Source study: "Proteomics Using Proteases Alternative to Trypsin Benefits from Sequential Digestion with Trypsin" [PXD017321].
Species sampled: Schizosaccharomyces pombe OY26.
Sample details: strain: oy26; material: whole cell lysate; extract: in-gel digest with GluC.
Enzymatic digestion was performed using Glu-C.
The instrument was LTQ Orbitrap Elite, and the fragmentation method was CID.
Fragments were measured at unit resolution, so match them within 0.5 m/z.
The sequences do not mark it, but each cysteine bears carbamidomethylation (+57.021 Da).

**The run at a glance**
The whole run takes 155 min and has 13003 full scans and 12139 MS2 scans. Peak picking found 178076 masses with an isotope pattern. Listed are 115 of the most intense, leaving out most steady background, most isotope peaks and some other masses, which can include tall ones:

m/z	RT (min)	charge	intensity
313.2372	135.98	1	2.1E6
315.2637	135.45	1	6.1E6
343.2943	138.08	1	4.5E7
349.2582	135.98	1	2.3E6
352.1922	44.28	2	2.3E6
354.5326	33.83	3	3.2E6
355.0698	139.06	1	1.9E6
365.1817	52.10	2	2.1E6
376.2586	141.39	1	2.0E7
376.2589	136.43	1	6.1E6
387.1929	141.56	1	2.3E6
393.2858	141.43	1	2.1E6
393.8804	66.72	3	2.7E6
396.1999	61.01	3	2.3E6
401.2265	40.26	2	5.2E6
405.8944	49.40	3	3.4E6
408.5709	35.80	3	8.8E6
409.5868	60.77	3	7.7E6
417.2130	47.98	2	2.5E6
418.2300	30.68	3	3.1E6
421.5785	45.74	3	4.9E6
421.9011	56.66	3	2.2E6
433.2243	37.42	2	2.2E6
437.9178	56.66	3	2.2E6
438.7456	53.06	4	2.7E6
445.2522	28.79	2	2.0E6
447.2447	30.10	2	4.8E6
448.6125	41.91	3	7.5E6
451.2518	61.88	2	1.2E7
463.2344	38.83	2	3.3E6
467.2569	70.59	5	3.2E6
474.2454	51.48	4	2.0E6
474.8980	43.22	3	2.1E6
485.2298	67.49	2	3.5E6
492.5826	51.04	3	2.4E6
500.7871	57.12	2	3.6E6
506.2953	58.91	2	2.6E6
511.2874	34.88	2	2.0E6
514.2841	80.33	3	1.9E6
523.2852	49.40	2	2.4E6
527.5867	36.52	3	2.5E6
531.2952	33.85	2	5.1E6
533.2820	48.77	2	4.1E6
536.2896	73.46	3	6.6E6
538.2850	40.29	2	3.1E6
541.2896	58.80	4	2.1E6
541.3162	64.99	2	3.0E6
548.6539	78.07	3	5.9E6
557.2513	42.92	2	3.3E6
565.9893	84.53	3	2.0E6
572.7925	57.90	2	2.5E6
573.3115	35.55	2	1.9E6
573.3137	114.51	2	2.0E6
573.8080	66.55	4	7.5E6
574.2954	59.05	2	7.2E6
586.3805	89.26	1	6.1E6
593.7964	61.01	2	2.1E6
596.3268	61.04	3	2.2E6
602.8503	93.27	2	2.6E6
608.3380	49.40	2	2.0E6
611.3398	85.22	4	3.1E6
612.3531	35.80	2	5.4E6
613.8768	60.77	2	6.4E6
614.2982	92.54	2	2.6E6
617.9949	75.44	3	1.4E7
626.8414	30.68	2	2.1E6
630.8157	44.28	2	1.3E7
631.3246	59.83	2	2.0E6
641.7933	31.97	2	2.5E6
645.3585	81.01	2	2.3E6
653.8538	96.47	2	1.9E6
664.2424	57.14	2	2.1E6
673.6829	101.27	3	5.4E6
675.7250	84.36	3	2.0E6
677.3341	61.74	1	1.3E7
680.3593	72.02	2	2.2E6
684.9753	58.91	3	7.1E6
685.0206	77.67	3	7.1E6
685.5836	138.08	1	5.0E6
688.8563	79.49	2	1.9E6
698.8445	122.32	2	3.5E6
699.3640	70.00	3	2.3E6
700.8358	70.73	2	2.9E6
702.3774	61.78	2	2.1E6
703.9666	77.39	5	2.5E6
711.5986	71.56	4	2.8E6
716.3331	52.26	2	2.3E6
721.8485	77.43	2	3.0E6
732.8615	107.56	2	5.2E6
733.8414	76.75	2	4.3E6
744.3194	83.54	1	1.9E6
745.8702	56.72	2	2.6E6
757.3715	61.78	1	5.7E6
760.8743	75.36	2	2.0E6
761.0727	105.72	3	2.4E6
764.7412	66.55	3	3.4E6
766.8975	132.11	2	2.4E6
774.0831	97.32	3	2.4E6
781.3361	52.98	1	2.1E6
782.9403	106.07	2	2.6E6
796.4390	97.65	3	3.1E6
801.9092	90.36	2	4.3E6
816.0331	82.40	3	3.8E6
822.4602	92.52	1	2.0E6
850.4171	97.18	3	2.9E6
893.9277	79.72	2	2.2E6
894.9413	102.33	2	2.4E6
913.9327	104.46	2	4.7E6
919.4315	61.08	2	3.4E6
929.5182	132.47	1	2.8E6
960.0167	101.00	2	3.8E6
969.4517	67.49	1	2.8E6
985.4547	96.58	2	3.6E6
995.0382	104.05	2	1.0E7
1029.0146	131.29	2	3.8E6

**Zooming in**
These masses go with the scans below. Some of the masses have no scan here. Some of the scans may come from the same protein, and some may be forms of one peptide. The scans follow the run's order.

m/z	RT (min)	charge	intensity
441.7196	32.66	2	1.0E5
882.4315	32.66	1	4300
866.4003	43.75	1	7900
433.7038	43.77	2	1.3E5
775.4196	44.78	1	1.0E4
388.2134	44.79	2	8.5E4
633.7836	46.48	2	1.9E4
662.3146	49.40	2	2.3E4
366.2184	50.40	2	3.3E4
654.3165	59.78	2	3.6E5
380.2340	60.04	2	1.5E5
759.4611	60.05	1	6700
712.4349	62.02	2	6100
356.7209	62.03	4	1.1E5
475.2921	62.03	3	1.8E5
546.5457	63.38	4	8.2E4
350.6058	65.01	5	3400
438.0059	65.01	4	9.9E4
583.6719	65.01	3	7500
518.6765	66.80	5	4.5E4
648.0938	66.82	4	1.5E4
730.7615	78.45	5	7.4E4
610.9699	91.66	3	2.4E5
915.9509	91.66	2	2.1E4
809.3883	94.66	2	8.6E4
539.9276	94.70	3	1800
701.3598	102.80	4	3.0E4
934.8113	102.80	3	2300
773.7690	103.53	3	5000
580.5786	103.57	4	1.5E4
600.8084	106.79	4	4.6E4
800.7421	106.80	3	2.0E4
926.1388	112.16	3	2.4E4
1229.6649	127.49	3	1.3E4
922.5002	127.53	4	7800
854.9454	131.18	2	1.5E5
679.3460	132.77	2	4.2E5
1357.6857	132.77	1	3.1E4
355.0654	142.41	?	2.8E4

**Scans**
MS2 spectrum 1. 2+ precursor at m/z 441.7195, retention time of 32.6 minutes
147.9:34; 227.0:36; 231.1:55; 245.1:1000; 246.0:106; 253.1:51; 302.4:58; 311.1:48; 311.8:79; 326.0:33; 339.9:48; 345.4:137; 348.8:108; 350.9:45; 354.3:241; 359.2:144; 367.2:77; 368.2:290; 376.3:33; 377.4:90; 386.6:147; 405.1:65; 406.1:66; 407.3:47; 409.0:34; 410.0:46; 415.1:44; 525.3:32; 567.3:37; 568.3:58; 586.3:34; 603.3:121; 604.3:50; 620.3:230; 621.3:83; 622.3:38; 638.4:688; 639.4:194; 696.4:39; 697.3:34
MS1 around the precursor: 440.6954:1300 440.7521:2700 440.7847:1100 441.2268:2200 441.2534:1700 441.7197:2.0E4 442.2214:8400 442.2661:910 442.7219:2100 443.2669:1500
Ranking:
- GKHDSLPE: high
Source protein: ATP synthase subunit beta, mitochondrial (atp2, P22068)
Marked peaks: 147.9 is y1 | 227.0 is y2-H2O | 245.1 is y2 | 368.2 is b7++ | 525.3 is b5 | 620.3 is b6-H2O | 638.4 is b6 | 639.4 is b6 isotope

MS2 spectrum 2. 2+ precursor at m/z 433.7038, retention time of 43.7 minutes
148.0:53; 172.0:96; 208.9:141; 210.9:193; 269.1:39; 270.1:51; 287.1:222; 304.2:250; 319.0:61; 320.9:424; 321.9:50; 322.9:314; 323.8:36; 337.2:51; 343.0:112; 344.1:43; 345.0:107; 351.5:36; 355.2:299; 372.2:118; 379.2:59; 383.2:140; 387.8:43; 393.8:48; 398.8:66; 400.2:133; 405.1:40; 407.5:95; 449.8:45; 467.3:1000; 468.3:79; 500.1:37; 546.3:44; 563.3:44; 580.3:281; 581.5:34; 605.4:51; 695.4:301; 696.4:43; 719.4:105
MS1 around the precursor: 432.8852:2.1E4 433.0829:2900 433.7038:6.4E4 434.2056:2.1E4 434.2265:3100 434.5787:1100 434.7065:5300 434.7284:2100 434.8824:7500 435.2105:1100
Ranking:
- GNDLYRE: high
Source protein: ATP synthase subunit beta, mitochondrial (atp2, P22068)
Marked peaks: 148.0 is y1 | 172.0 is b2 | 269.1 is b3-H2O | 270.1 is b3-NH3 | 287.1 is b3 | 304.2 is y2 | 372.2 is a4 | 383.2 is b4-NH3 | 400.2 is b4 | 467.3 is y3 | 468.3 is y3 isotope | 546.3 is b5-NH3 | 580.3 is y4 | 581.5 is y4 isotope | 695.4 is y5 | 696.4 is y5 isotope | 719.4 is b6

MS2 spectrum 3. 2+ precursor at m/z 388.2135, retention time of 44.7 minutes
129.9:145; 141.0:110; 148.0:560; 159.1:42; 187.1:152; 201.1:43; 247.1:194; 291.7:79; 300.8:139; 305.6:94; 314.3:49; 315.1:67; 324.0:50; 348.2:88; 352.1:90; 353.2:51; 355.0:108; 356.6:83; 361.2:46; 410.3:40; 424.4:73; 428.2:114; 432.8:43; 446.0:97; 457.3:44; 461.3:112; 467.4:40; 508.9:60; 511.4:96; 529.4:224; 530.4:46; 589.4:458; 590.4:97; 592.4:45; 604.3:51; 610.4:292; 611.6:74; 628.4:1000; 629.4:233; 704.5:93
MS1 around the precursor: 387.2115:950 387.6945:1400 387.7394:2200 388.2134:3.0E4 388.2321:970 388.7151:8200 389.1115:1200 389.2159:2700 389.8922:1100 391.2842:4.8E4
Ranking:
- ADKLTVE: high
Source protein: ATP synthase subunit beta, mitochondrial (atp2, P22068)
Marked peaks: 148.0 is y1 | 159.1 is a2 | 187.1 is b2 | 247.1 is y2 | 315.1 is b3 | 348.2 is y3 | 410.3 is b4-H2O | 428.2 is b4 | 461.3 is y4 | 511.4 is b5-H2O | 529.4 is b5 | 530.4 is b5 isotope | 589.4 is y5 | 590.4 is y5 isotope | 610.4 is b6-H2O | 628.4 is b6 | 629.4 is b6 isotope | 704.5 is y6

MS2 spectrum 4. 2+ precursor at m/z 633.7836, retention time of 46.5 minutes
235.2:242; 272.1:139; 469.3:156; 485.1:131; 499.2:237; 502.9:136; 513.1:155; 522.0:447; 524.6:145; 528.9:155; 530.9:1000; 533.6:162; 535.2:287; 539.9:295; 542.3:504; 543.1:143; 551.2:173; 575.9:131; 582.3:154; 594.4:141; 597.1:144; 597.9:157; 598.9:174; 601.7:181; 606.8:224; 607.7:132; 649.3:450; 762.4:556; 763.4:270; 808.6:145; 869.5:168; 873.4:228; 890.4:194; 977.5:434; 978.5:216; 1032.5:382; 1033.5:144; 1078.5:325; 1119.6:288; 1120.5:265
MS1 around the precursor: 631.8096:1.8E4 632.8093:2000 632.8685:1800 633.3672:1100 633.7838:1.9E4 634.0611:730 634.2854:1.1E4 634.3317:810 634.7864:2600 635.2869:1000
Ranking:
- STTSQLNHYSE: high
Source protein: Oxysterol-binding protein homolog C23H4.01c (osh3, O13944)
Marked peaks: 235.2 is y2 | 272.1 is b3-H2O | 530.9 is y9-H2O++ | 535.2 is y4 | 539.9 is y9++ | 649.3 is y5 | 762.4 is y6 | 763.4 is y6 isotope | 869.5 is b8 | 873.4 is y7-NH3 | 890.4 is y7 | 977.5 is y8 | 978.5 is y8 isotope | 1032.5 is b9 | 1033.5 is b9 isotope | 1078.5 is y9 | 1119.6 is b10

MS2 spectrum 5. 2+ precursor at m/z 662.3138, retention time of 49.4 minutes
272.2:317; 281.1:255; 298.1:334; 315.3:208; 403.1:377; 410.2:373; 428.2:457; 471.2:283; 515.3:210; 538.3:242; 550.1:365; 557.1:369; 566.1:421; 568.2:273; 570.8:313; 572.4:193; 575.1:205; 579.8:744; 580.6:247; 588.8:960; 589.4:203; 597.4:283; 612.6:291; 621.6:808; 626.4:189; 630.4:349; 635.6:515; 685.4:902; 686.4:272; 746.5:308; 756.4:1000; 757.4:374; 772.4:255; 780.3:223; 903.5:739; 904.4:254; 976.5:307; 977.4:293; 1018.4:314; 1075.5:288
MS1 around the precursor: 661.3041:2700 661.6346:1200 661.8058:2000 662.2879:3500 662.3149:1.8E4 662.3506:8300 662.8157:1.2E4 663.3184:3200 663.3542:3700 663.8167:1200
Ranking:
- NTVRTIAM[+15.9949]DGTE: high
Source protein: ATP synthase subunit beta, mitochondrial (atp2, P22068)
Marked peaks: 298.1 is b3-NH3 | 315.3 is b3 | 471.2 is b4 | 538.3 is b10++ | 568.2 is y5 | 572.4 is b5 | 588.8 is b11++ | 685.4 is b6 | 686.4 is b6 isotope | 756.4 is b7 | 757.4 is b7 isotope | 903.5 is b8 | 904.4 is b8 isotope | 1018.4 is b9 | 1075.5 is b10

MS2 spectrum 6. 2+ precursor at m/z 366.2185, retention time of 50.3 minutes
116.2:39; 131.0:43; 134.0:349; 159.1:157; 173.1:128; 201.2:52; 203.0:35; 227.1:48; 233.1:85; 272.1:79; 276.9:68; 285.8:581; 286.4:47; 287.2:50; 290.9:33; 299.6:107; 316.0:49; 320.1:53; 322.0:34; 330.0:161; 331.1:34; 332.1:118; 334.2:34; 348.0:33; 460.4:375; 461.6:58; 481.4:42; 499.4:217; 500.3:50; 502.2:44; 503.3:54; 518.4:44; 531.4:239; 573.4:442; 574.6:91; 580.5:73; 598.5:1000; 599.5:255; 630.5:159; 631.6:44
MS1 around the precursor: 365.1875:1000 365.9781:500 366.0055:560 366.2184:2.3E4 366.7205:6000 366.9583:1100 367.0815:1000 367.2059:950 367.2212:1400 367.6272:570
Ranking:
- GTIKVVD: medium
- TGIKVVD: very low
More than one peptide fits the precursor and some of the fragments.
Marked peaks (first sequence): 116.2 is y1-H2O | 134.0 is y1 | 159.1 is b2 | 233.1 is y2 | 272.1 is b3 | 287.2 is y5++ | 332.1 is y3 | 460.4 is y4 | 461.6 is y4 isotope | 481.4 is b5-H2O | 499.4 is b5 | 500.3 is b5 isotope | 573.4 is y5 | 574.6 is y5 isotope | 580.5 is b6-H2O | 598.5 is b6 | 599.5 is b6 isotope

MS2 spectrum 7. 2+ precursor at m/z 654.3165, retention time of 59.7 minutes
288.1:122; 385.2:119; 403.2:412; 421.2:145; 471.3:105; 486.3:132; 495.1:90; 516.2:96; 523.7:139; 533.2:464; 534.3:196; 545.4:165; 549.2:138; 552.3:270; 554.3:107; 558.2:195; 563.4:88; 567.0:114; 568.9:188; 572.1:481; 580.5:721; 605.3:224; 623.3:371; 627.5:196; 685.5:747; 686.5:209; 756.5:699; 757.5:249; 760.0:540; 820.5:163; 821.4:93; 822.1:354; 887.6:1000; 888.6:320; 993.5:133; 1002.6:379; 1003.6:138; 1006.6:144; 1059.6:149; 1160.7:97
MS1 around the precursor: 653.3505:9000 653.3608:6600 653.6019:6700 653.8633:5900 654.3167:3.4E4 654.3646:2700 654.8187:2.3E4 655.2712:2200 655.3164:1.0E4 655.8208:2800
Relative to scan 5, the neutral mass is about 15.99 Da lighter. Recurring here: that scan's b4, b6 and b7. Moved by the same mass: scan 5's b8 to 887.6, b9 to 1002.6, b10 to 1059.6, y5 to 552.3.
Ranking:
- NTVRTIAMDGTE: high
Source protein: ATP synthase subunit beta, mitochondrial (atp2, P22068)
Marked peaks: 421.2 is y4 | 471.3 is b4 | 552.3 is y5 | 605.3 is y6-H2O | 623.3 is y6 | 685.5 is b6 | 686.5 is b6 isotope | 756.5 is b7 | 757.5 is b7 isotope | 887.6 is b8 | 888.6 is b8 isotope | 993.5 is y9 | 1002.6 is b9 | 1003.6 is b9 isotope | 1059.6 is b10 | 1160.7 is b11

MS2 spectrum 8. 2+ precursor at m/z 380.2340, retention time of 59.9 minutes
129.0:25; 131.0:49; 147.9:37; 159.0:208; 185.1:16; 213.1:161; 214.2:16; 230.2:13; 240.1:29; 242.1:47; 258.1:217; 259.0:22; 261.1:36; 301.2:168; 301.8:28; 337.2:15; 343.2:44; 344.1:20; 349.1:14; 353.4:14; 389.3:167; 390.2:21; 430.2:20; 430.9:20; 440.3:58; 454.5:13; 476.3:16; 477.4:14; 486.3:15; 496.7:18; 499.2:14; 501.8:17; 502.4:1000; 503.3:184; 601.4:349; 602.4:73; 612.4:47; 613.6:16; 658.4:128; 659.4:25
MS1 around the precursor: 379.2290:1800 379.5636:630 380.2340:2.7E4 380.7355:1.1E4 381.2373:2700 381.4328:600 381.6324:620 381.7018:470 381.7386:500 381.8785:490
Ranking:
- TGVIKLE: high
Source protein: ATP synthase subunit beta, mitochondrial (atp2, P22068)
Marked peaks: 147.9 is y1 | 159.0 is b2 | 240.1 is b3-H2O | 258.1 is b3 | 261.1 is y2 | 301.2 is y5++ | 343.2 is a4 | 389.3 is y3 | 390.2 is y3 isotope | 502.4 is y4 | 503.3 is y4 isotope | 601.4 is y5 | 602.4 is y5 isotope | 612.4 is b6 | 613.6 is b6 isotope | 658.4 is y6 | 659.4 is y6 isotope

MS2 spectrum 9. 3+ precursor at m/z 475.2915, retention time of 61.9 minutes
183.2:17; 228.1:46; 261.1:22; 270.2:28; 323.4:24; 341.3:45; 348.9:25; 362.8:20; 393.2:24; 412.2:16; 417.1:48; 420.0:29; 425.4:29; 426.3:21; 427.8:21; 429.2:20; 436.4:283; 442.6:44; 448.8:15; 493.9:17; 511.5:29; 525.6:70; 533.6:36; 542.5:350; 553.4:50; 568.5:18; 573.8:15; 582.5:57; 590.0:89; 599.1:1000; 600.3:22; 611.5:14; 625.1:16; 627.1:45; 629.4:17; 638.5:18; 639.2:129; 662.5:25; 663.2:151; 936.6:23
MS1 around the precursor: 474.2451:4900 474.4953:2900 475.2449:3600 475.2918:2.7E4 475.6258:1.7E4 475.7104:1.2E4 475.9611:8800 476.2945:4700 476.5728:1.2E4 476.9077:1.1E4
Ranking:
- VKLPDNKRLVLE: high
Source protein: ATP synthase subunit beta, mitochondrial (atp2, P22068)
Marked peaks: 228.1 is b2 | 261.1 is y2 | 323.4 is b3-H2O | 341.3 is b3 | 436.4 is y7++ | 542.5 is y9++ | 553.4 is b5 | 582.5 is b10++ | 590.0 is y10-H2O++ | 599.1 is y10++ | 639.2 is b11++ | 663.2 is y11++

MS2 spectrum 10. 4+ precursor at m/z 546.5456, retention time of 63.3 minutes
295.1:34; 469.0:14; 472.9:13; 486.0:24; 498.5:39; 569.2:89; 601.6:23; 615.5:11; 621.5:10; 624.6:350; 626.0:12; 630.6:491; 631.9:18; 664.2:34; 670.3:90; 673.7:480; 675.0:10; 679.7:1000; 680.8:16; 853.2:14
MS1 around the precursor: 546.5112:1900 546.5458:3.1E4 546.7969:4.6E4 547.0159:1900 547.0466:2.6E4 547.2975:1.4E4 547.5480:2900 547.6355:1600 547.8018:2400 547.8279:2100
Ranking:
- RGPIKAVKYSPIHADAPSFE: low
Source protein: ATP synthase subunit beta, mitochondrial (atp2, P22068), if the peptide is right
Marked peaks: 295.1 is y2 | 569.2 is b16+++ | 601.6 is b17+++ | 630.6 is b18+++ | 670.3 is y19-H2O+++ | 679.7 is b19+++

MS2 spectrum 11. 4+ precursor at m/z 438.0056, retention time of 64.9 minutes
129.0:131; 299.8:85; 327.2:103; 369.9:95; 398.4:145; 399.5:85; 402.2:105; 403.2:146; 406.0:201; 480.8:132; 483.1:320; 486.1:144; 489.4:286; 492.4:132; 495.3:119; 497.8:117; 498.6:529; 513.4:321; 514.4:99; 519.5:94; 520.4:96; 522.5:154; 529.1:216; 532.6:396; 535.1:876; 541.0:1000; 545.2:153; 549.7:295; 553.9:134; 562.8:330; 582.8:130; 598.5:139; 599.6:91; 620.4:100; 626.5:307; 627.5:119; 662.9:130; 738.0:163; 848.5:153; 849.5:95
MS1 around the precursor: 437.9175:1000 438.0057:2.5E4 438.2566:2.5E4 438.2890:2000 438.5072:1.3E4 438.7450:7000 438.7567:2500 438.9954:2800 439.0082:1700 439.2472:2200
Ranking:
- GRLVSLKDTIRSFKE: high
Source protein: ATP synthase subunit beta, mitochondrial (atp2, P22068)
Marked peaks: 327.2 is b3 | 486.1 is b9++ | 489.4 is y8-H2O++ | 492.4 is b13+++ or y4-H2O | 495.3 is b5-H2O | 498.6 is y8++ | 513.4 is b5 | 514.4 is b5 isotope | 535.1 is b14+++ | 620.4 is b11++ | 626.5 is b6 | 627.5 is b6 isotope

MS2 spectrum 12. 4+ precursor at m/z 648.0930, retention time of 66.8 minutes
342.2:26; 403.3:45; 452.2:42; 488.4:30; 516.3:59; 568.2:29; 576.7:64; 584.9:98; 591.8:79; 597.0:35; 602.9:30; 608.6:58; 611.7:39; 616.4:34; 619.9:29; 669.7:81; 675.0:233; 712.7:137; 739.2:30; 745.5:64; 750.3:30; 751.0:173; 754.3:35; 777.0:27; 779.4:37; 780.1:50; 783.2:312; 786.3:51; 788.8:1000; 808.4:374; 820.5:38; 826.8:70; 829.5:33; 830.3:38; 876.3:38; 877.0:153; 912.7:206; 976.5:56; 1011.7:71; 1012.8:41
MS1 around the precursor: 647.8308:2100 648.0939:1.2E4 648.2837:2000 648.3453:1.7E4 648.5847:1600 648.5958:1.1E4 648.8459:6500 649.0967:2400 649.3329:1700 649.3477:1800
Ranking:
- LINNIAKAHGGYSVFTGVGERTRE: high
Source protein: ATP synthase subunit beta, mitochondrial (atp2, P22068)
Marked peaks: 584.9 is y16+++ | 669.7 is y12++ | 675.0 is y19+++ | 712.7 is y20+++ | 751.0 is y13++ | 779.4 is y14++ | 788.8 is y22+++ | 808.4 is y15++ | 829.5 is y7-NH3 | 1011.7 is y19++

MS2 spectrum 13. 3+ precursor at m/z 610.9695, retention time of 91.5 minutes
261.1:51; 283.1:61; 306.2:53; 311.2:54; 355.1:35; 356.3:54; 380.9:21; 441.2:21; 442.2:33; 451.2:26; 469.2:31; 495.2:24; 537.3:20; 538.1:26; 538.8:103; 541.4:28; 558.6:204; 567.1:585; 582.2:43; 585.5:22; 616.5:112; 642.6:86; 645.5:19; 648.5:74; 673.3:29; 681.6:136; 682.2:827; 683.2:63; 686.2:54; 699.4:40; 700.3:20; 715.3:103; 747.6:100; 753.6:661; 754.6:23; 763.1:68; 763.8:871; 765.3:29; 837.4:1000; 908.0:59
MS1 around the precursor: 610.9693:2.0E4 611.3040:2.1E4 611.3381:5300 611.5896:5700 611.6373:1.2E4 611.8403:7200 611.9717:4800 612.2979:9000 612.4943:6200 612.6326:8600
Ranking:
- SAFYMVGSIDDAVKKAE: high
Source protein: ATP synthase subunit beta, mitochondrial (atp2, P22068)
Marked peaks: 306.2 is b3 | 380.9 is y7++ | 451.2 is b4-H2O | 469.2 is b4 | 558.6 is y15+++ or y11-NH3++ | 567.1 is y11++ | 616.5 is y12++ | 645.5 is y6 | 682.2 is y13++ | 699.4 is b6 | 700.3 is b6 isotope | 763.8 is y14++ | 837.4 is y15++

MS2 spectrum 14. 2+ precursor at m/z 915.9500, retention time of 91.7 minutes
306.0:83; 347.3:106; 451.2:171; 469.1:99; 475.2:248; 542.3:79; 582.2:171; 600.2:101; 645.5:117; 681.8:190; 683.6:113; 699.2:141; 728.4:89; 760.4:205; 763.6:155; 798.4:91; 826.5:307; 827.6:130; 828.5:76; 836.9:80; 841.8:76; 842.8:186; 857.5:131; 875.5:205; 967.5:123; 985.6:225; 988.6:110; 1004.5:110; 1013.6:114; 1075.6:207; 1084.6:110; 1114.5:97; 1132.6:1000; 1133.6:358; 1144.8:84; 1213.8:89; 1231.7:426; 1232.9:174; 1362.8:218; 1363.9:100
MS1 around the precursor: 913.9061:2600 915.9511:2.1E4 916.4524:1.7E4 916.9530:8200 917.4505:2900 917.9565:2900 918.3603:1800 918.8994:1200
The same neutral mass as scan 13, in a different charge state and at about the same time. The peaks in common include that scan's b3, b4, b6, y6, y13++, y14++ and y15++.
Ranking:
- SAFYMVGSIDDAVKKAE: high
Source protein: ATP synthase subunit beta, mitochondrial (atp2, P22068)
Marked peaks: 306.0 is b3 | 347.3 is y3 | 451.2 is b4-H2O | 469.1 is b4 | 475.2 is y4 | 582.2 is b5-H2O | 600.2 is b5 | 645.5 is y6 | 681.8 is y13++ | 699.2 is b6 | 728.4 is a7 | 760.4 is y7 | 763.6 is y14++ | 836.9 is y15++ | 857.5 is y8-H2O | 875.5 is y8 | 988.6 is y9 | 1075.6 is y10 | 1114.5 is y11-H2O | 1132.6 is y11 | 1133.6 is y11 isotope | 1231.7 is y12 | 1232.9 is y12 isotope | 1362.8 is y13 | 1363.9 is y13 isotope

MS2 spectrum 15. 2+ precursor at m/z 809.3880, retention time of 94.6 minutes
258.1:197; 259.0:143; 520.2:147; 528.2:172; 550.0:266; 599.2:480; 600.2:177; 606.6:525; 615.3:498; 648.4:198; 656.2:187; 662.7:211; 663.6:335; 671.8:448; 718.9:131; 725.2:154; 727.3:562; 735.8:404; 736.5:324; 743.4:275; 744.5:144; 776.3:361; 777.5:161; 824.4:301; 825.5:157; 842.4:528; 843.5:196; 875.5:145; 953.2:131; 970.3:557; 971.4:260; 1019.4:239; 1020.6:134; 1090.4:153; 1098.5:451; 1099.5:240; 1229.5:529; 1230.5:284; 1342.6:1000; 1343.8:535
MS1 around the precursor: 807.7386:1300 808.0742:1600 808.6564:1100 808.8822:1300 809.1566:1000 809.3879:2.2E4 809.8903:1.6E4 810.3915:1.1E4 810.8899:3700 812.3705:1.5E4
Ranking:
- HYNLAGSVQQMLQE: high
Source protein: ATP synthase subunit beta, mitochondrial (atp2, P22068)
Marked peaks: 258.1 is y2-H2O | 520.2 is y4 | 528.2 is b4 | 550.0 is b10++ | 599.2 is b5 | 600.2 is b5 isotope | 615.3 is b11++ | 648.4 is y5 | 656.2 is b6 | 671.8 is b12++ | 725.2 is b7-H2O | 735.8 is b13++ | 743.4 is b7 | 744.5 is b7 isotope | 776.3 is y6 | 777.5 is y6 isotope | 824.4 is b8-H2O | 825.5 is b8-H2O isotope | 842.4 is b8 | 843.5 is b8 isotope | 875.5 is y7 | 970.3 is b9 | 971.4 is b9 isotope | 1019.4 is y9 | 1020.6 is y9 isotope | 1090.4 is y10 | 1098.5 is b10 | 1099.5 is b10 isotope | 1229.5 is b11 | 1230.5 is b11 isotope | 1342.6 is b12 | 1343.8 is b12 isotope

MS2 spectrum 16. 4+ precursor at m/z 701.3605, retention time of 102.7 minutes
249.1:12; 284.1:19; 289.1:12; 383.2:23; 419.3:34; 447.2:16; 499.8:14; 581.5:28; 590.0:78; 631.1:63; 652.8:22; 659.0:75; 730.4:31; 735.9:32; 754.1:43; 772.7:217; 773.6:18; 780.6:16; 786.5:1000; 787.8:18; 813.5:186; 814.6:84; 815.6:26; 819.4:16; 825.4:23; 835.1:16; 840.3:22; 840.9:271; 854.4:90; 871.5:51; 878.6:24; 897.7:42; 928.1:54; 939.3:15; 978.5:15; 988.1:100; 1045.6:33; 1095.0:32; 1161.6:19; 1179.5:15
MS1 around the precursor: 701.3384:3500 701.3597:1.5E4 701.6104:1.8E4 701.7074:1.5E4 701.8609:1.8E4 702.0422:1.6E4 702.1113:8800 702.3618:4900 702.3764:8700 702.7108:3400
Ranking:
- LGIYPAVDPLDSKSRMMDPRILGEE: fairly high
Source protein: ATP synthase subunit beta, mitochondrial (atp2, P22068)
Marked peaks: 419.3 is a4 | 772.7 is y13-H2O++ | 786.5 is y21+++ or b21+++ | 813.5 is y7 | 814.6 is y7 isotope | 1095.0 is y19++

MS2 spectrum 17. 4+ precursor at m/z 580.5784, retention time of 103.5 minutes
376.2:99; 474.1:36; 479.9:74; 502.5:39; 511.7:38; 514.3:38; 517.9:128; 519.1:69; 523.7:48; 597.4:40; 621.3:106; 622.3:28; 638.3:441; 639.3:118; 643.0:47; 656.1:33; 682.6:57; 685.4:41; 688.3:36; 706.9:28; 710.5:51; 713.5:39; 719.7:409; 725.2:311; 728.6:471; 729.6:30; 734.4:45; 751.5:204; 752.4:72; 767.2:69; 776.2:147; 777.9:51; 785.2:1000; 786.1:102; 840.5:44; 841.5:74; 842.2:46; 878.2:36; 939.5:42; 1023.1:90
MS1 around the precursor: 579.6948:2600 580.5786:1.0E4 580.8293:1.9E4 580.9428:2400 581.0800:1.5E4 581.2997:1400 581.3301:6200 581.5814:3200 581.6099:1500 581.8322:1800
Ranking:
- LDRIVGADVKTLSSLLAKYQE: fairly high
Source protein: Thioredoxin-2, mitochondrial (trx2, O94504)
Marked peaks: 376.2 is y6++ | 517.9 is b15-H2O+++ | 597.4 is b5 | 621.3 is y5-NH3 | 622.3 is y5-NH3 isotope | 638.3 is y5 | 639.3 is y5 isotope | 719.7 is b14-H2O++ | 725.2 is b20+++ or b7 | 728.6 is b14++ | 734.4 is y6-NH3 | 751.5 is y6 | 752.4 is y6 isotope | 776.2 is b15-H2O++ | 785.2 is b15++ | 840.5 is b8 | 841.5 is b16++ | 939.5 is b9 | 1023.1 is b19++

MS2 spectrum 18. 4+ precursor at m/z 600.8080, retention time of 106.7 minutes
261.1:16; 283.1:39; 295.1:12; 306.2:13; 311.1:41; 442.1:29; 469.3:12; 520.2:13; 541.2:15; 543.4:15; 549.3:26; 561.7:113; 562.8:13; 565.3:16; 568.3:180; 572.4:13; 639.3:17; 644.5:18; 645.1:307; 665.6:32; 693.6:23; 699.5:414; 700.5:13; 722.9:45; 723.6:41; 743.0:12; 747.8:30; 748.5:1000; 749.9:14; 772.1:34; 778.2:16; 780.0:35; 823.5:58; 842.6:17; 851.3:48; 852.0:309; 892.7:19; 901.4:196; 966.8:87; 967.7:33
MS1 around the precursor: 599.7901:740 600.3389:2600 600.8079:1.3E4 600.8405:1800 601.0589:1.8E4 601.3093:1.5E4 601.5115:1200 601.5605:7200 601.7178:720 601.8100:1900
Relative to scan 13, the neutral mass is about 569.32 Da heavier. Moved by the same mass, divided by the ion's charge: scan 13's y7++ to 665.6 (y12++ here), y11++ to 851.3 (y16++ here), y12++ to 901.4 (y17++ here), y13++ to 966.8 (y18++ here).
Ranking:
- SAFYMVGSIDDAVKKAEKIAQE: high
Source protein: ATP synthase subunit beta, mitochondrial (atp2, P22068)
Marked peaks: 442.1 is y4-H2O | 549.3 is y15+++ | 568.3 is y16+++ | 645.1 is y18+++ | 665.6 is y12++ | 699.5 is b6 or y19+++ | 722.9 is y13++ | 748.5 is y20+++ | 851.3 is y16++ | 901.4 is y17++ | 966.8 is y18++

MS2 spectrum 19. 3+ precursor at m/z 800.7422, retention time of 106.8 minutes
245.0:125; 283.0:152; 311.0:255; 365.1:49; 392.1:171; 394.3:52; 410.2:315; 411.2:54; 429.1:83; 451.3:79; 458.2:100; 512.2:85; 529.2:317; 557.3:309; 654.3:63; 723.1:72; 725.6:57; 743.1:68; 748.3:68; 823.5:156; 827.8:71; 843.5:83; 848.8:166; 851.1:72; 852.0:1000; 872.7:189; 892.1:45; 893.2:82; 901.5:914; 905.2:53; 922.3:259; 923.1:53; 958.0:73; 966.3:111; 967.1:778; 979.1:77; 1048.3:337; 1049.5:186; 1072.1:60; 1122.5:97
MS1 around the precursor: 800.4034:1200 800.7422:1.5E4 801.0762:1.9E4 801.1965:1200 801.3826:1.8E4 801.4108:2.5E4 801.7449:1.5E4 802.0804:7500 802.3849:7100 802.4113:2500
Same neutral mass as scan 18, in a different charge state and at about the same time. Recurring here: scan 18's y13++, y17++ and y20+++.
Ranking:
- SAFYMVGSIDDAVKKAEKIAQE: fairly high
Source protein: ATP synthase subunit beta, mitochondrial (atp2, P22068)
Marked peaks: 451.3 is b4-H2O | 723.1 is y13++ | 743.1 is b14++ | 748.3 is y20+++ | 843.5 is b8 | 892.1 is y17-H2O++ | 901.5 is y17++ | 966.3 is y18++ | 1048.3 is y19++

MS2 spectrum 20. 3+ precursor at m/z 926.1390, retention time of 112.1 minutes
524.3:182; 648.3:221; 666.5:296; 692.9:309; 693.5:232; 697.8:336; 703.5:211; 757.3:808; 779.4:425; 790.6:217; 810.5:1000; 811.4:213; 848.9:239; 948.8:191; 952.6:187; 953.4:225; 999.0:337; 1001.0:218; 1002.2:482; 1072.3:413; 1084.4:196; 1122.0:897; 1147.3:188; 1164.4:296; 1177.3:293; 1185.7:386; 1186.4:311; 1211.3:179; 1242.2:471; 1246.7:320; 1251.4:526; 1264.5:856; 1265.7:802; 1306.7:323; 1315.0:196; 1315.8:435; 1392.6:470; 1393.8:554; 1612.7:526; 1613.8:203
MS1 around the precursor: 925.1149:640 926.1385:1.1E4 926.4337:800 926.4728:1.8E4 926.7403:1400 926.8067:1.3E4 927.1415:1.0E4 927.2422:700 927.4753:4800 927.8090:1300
Ranking:
- VSALLGRIPSAVGYQPTLATDMGAMQE: high
Source protein: ATP synthase subunit beta, mitochondrial (atp2, P22068)
Marked peaks: 524.3 is b6-NH3 or b11-H2O++ | 648.3 is y6-H2O | 692.9 is b14++ | 757.3 is b15++ | 810.5 is b8 | 811.4 is b8 isotope | 953.4 is y9 | 999.0 is b20++ | 1122.0 is b22++ | 1147.3 is y22++ | 1185.7 is b24++ | 1242.2 is b25-H2O++ | 1251.4 is b25++ | 1264.5 is y12 | 1265.7 is y12 isotope | 1315.0 is b26++ | 1392.6 is y13 | 1612.7 is y15 | 1613.8 is y15 isotope

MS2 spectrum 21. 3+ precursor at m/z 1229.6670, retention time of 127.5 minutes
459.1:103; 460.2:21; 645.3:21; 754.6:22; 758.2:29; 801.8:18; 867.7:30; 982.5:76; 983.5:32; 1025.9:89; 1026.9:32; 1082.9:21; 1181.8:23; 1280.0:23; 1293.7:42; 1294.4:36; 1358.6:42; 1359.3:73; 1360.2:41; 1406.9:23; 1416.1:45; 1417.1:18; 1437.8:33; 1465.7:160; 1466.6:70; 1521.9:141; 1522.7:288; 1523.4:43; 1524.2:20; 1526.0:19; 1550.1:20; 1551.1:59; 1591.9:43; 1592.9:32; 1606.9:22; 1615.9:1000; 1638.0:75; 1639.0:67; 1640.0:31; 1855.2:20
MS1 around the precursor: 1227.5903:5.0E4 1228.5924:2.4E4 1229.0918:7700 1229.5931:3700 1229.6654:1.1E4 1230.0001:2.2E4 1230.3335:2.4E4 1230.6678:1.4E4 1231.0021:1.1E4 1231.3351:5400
Ranking:
- GLVRGTAVIDTGSPISIPVGPGTLGRIMNVIGEPVDE: fairly high
Source protein: ATP synthase subunit beta, mitochondrial (atp2, P22068)
Marked peaks: 459.1 is y4 | 460.2 is y4 isotope | 645.3 is y6 | 754.6 is b8 | 867.7 is b9 | 982.5 is b10 | 983.5 is b10 isotope | 1025.9 is y20++ | 1358.6 is b28++ | 1406.9 is b29-H2O++ | 1416.1 is b29++ | 1437.8 is b15 | 1465.7 is b30++ | 1521.9 is b31++ | 1638.0 is b17 | 1639.0 is b17 isotope

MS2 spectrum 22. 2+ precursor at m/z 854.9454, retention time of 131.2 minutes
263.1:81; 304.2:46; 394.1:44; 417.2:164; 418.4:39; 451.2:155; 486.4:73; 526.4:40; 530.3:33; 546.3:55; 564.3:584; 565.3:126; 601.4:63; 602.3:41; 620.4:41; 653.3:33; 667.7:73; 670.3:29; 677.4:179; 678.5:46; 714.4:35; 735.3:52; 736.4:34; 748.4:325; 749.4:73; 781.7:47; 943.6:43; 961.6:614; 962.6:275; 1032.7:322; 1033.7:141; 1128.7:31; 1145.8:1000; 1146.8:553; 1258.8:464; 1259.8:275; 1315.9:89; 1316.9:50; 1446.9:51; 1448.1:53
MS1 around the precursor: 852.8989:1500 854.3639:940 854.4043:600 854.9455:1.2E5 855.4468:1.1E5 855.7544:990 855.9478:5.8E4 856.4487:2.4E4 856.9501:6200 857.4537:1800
Ranking:
- YKSLQDIIAILGMDE: high
Source protein: ATP synthase subunit beta, mitochondrial (atp2, P22068)
Marked peaks: 263.1 is y2 | 394.1 is y3 | 451.2 is y4 | 546.3 is y5-H2O | 564.3 is y5 | 565.3 is y5 isotope | 620.4 is b5 | 677.4 is y6 | 678.5 is y6 isotope | 735.3 is b6 | 748.4 is y7 | 749.4 is y7 isotope | 943.6 is b8-H2O | 961.6 is b8 | 962.6 is b8 isotope | 1032.7 is b9 | 1033.7 is b9 isotope | 1128.7 is b10-NH3 | 1145.8 is b10 | 1146.8 is b10 isotope | 1258.8 is b11 | 1259.8 is b11 isotope | 1315.9 is b12 | 1316.9 is b12 isotope | 1446.9 is b13 | 1448.1 is b13 isotope

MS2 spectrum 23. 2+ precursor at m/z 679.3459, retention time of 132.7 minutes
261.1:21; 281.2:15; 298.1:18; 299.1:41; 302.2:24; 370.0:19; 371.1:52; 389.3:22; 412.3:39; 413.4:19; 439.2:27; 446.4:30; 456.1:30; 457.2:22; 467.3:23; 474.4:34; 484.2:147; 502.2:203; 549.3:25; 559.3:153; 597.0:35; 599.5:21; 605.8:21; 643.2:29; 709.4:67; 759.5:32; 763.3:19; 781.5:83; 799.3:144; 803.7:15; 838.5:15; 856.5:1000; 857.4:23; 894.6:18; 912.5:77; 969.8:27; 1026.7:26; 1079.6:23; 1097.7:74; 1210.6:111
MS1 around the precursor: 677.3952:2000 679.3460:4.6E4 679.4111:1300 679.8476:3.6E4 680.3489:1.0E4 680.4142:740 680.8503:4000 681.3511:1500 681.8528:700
Ranking:
- DADSLPSILNALE: high
Source protein: ATP synthase subunit beta, mitochondrial (atp2, P22068)
Marked peaks: 261.1 is y2 | 302.2 is b3 | 371.1 is b4-H2O | 389.3 is b4 | 446.4 is y4 | 474.4 is a5 | 484.2 is b5-H2O | 502.2 is b5 | 559.3 is y5 | 599.5 is b6 | 759.5 is y7 | 781.5 is b8-H2O | 799.3 is b8 | 838.5 is y8-H2O | 856.5 is y8 | 857.4 is y8 isotope | 894.6 is b9-H2O | 912.5 is b9 | 969.8 is y9 | 1026.7 is b10 | 1079.6 is b11-H2O | 1097.7 is b11 | 1210.6 is b12

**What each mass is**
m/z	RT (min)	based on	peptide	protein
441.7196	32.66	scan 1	GKHDSLPE	atp2
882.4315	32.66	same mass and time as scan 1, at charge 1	GKHDSLPE	atp2
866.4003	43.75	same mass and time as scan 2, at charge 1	GNDLYRE	atp2
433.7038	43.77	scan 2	GNDLYRE	atp2
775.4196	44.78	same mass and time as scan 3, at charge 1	ADKLTVE	atp2
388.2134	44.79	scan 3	ADKLTVE	atp2
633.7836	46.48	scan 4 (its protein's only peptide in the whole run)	STTSQLNHYSE	osh3 (rests on one peptide)
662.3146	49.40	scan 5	NTVRTIAM[+15.9949]DGTE	atp2
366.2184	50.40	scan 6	GTIKVVD (uncertain)	-
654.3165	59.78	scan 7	NTVRTIAMDGTE	atp2
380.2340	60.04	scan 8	TGVIKLE	atp2
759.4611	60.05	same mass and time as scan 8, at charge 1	TGVIKLE	atp2
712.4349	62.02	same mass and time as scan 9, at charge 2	VKLPDNKRLVLE	atp2
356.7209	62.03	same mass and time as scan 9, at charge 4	VKLPDNKRLVLE	atp2
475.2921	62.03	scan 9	VKLPDNKRLVLE	atp2
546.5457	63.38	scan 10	RGPIKAVKYSPIHADAPSFE (only a guess)	atp2, if the peptide is right
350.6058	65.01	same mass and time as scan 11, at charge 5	GRLVSLKDTIRSFKE	atp2
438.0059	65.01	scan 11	GRLVSLKDTIRSFKE	atp2
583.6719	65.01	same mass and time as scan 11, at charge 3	GRLVSLKDTIRSFKE	atp2
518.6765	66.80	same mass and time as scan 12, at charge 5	LINNIAKAHGGYSVFTGVGERTRE	atp2
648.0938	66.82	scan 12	LINNIAKAHGGYSVFTGVGERTRE	atp2
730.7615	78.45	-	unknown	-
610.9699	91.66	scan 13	SAFYMVGSIDDAVKKAE	atp2
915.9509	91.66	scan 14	SAFYMVGSIDDAVKKAE	atp2
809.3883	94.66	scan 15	HYNLAGSVQQMLQE	atp2
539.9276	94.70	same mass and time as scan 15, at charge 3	HYNLAGSVQQMLQE	atp2
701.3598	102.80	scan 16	LGIYPAVDPLDSKSRMMDPRILGEE	atp2
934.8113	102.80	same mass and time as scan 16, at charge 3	LGIYPAVDPLDSKSRMMDPRILGEE	atp2
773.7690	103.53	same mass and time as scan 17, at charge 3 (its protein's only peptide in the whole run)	LDRIVGADVKTLSSLLAKYQE	trx2 (rests on one peptide)
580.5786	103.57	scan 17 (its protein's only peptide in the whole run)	LDRIVGADVKTLSSLLAKYQE	trx2 (rests on one peptide)
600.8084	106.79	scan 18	SAFYMVGSIDDAVKKAEKIAQE	atp2
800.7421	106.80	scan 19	SAFYMVGSIDDAVKKAEKIAQE	atp2
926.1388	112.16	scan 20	VSALLGRIPSAVGYQPTLATDMGAMQE	atp2
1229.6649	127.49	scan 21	GLVRGTAVIDTGSPISIPVGPGTLGRIMNVIGEPVDE	atp2
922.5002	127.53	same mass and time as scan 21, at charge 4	GLVRGTAVIDTGSPISIPVGPGTLGRIMNVIGEPVDE	atp2
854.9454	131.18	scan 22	YKSLQDIIAILGMDE	atp2
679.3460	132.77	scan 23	DADSLPSILNALE	atp2
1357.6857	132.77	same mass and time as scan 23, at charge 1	DADSLPSILNALE	atp2
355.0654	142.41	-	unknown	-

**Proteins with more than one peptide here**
- Scans 1, 2, 3, 5, 7, 8, 9, 11, 12, 13, 14, 15, 16, 18, 19, 20, 21, 22 and 23: 16 peptides of ATP synthase subunit beta, mitochondrial (atp2, P22068). These scans cover residues 71-95, 103-151, 216-246, 250-256, 314-340, 388-441, 445-451, 475-489 and 493-522 of its 525 residues. Scan 10 may belong here too.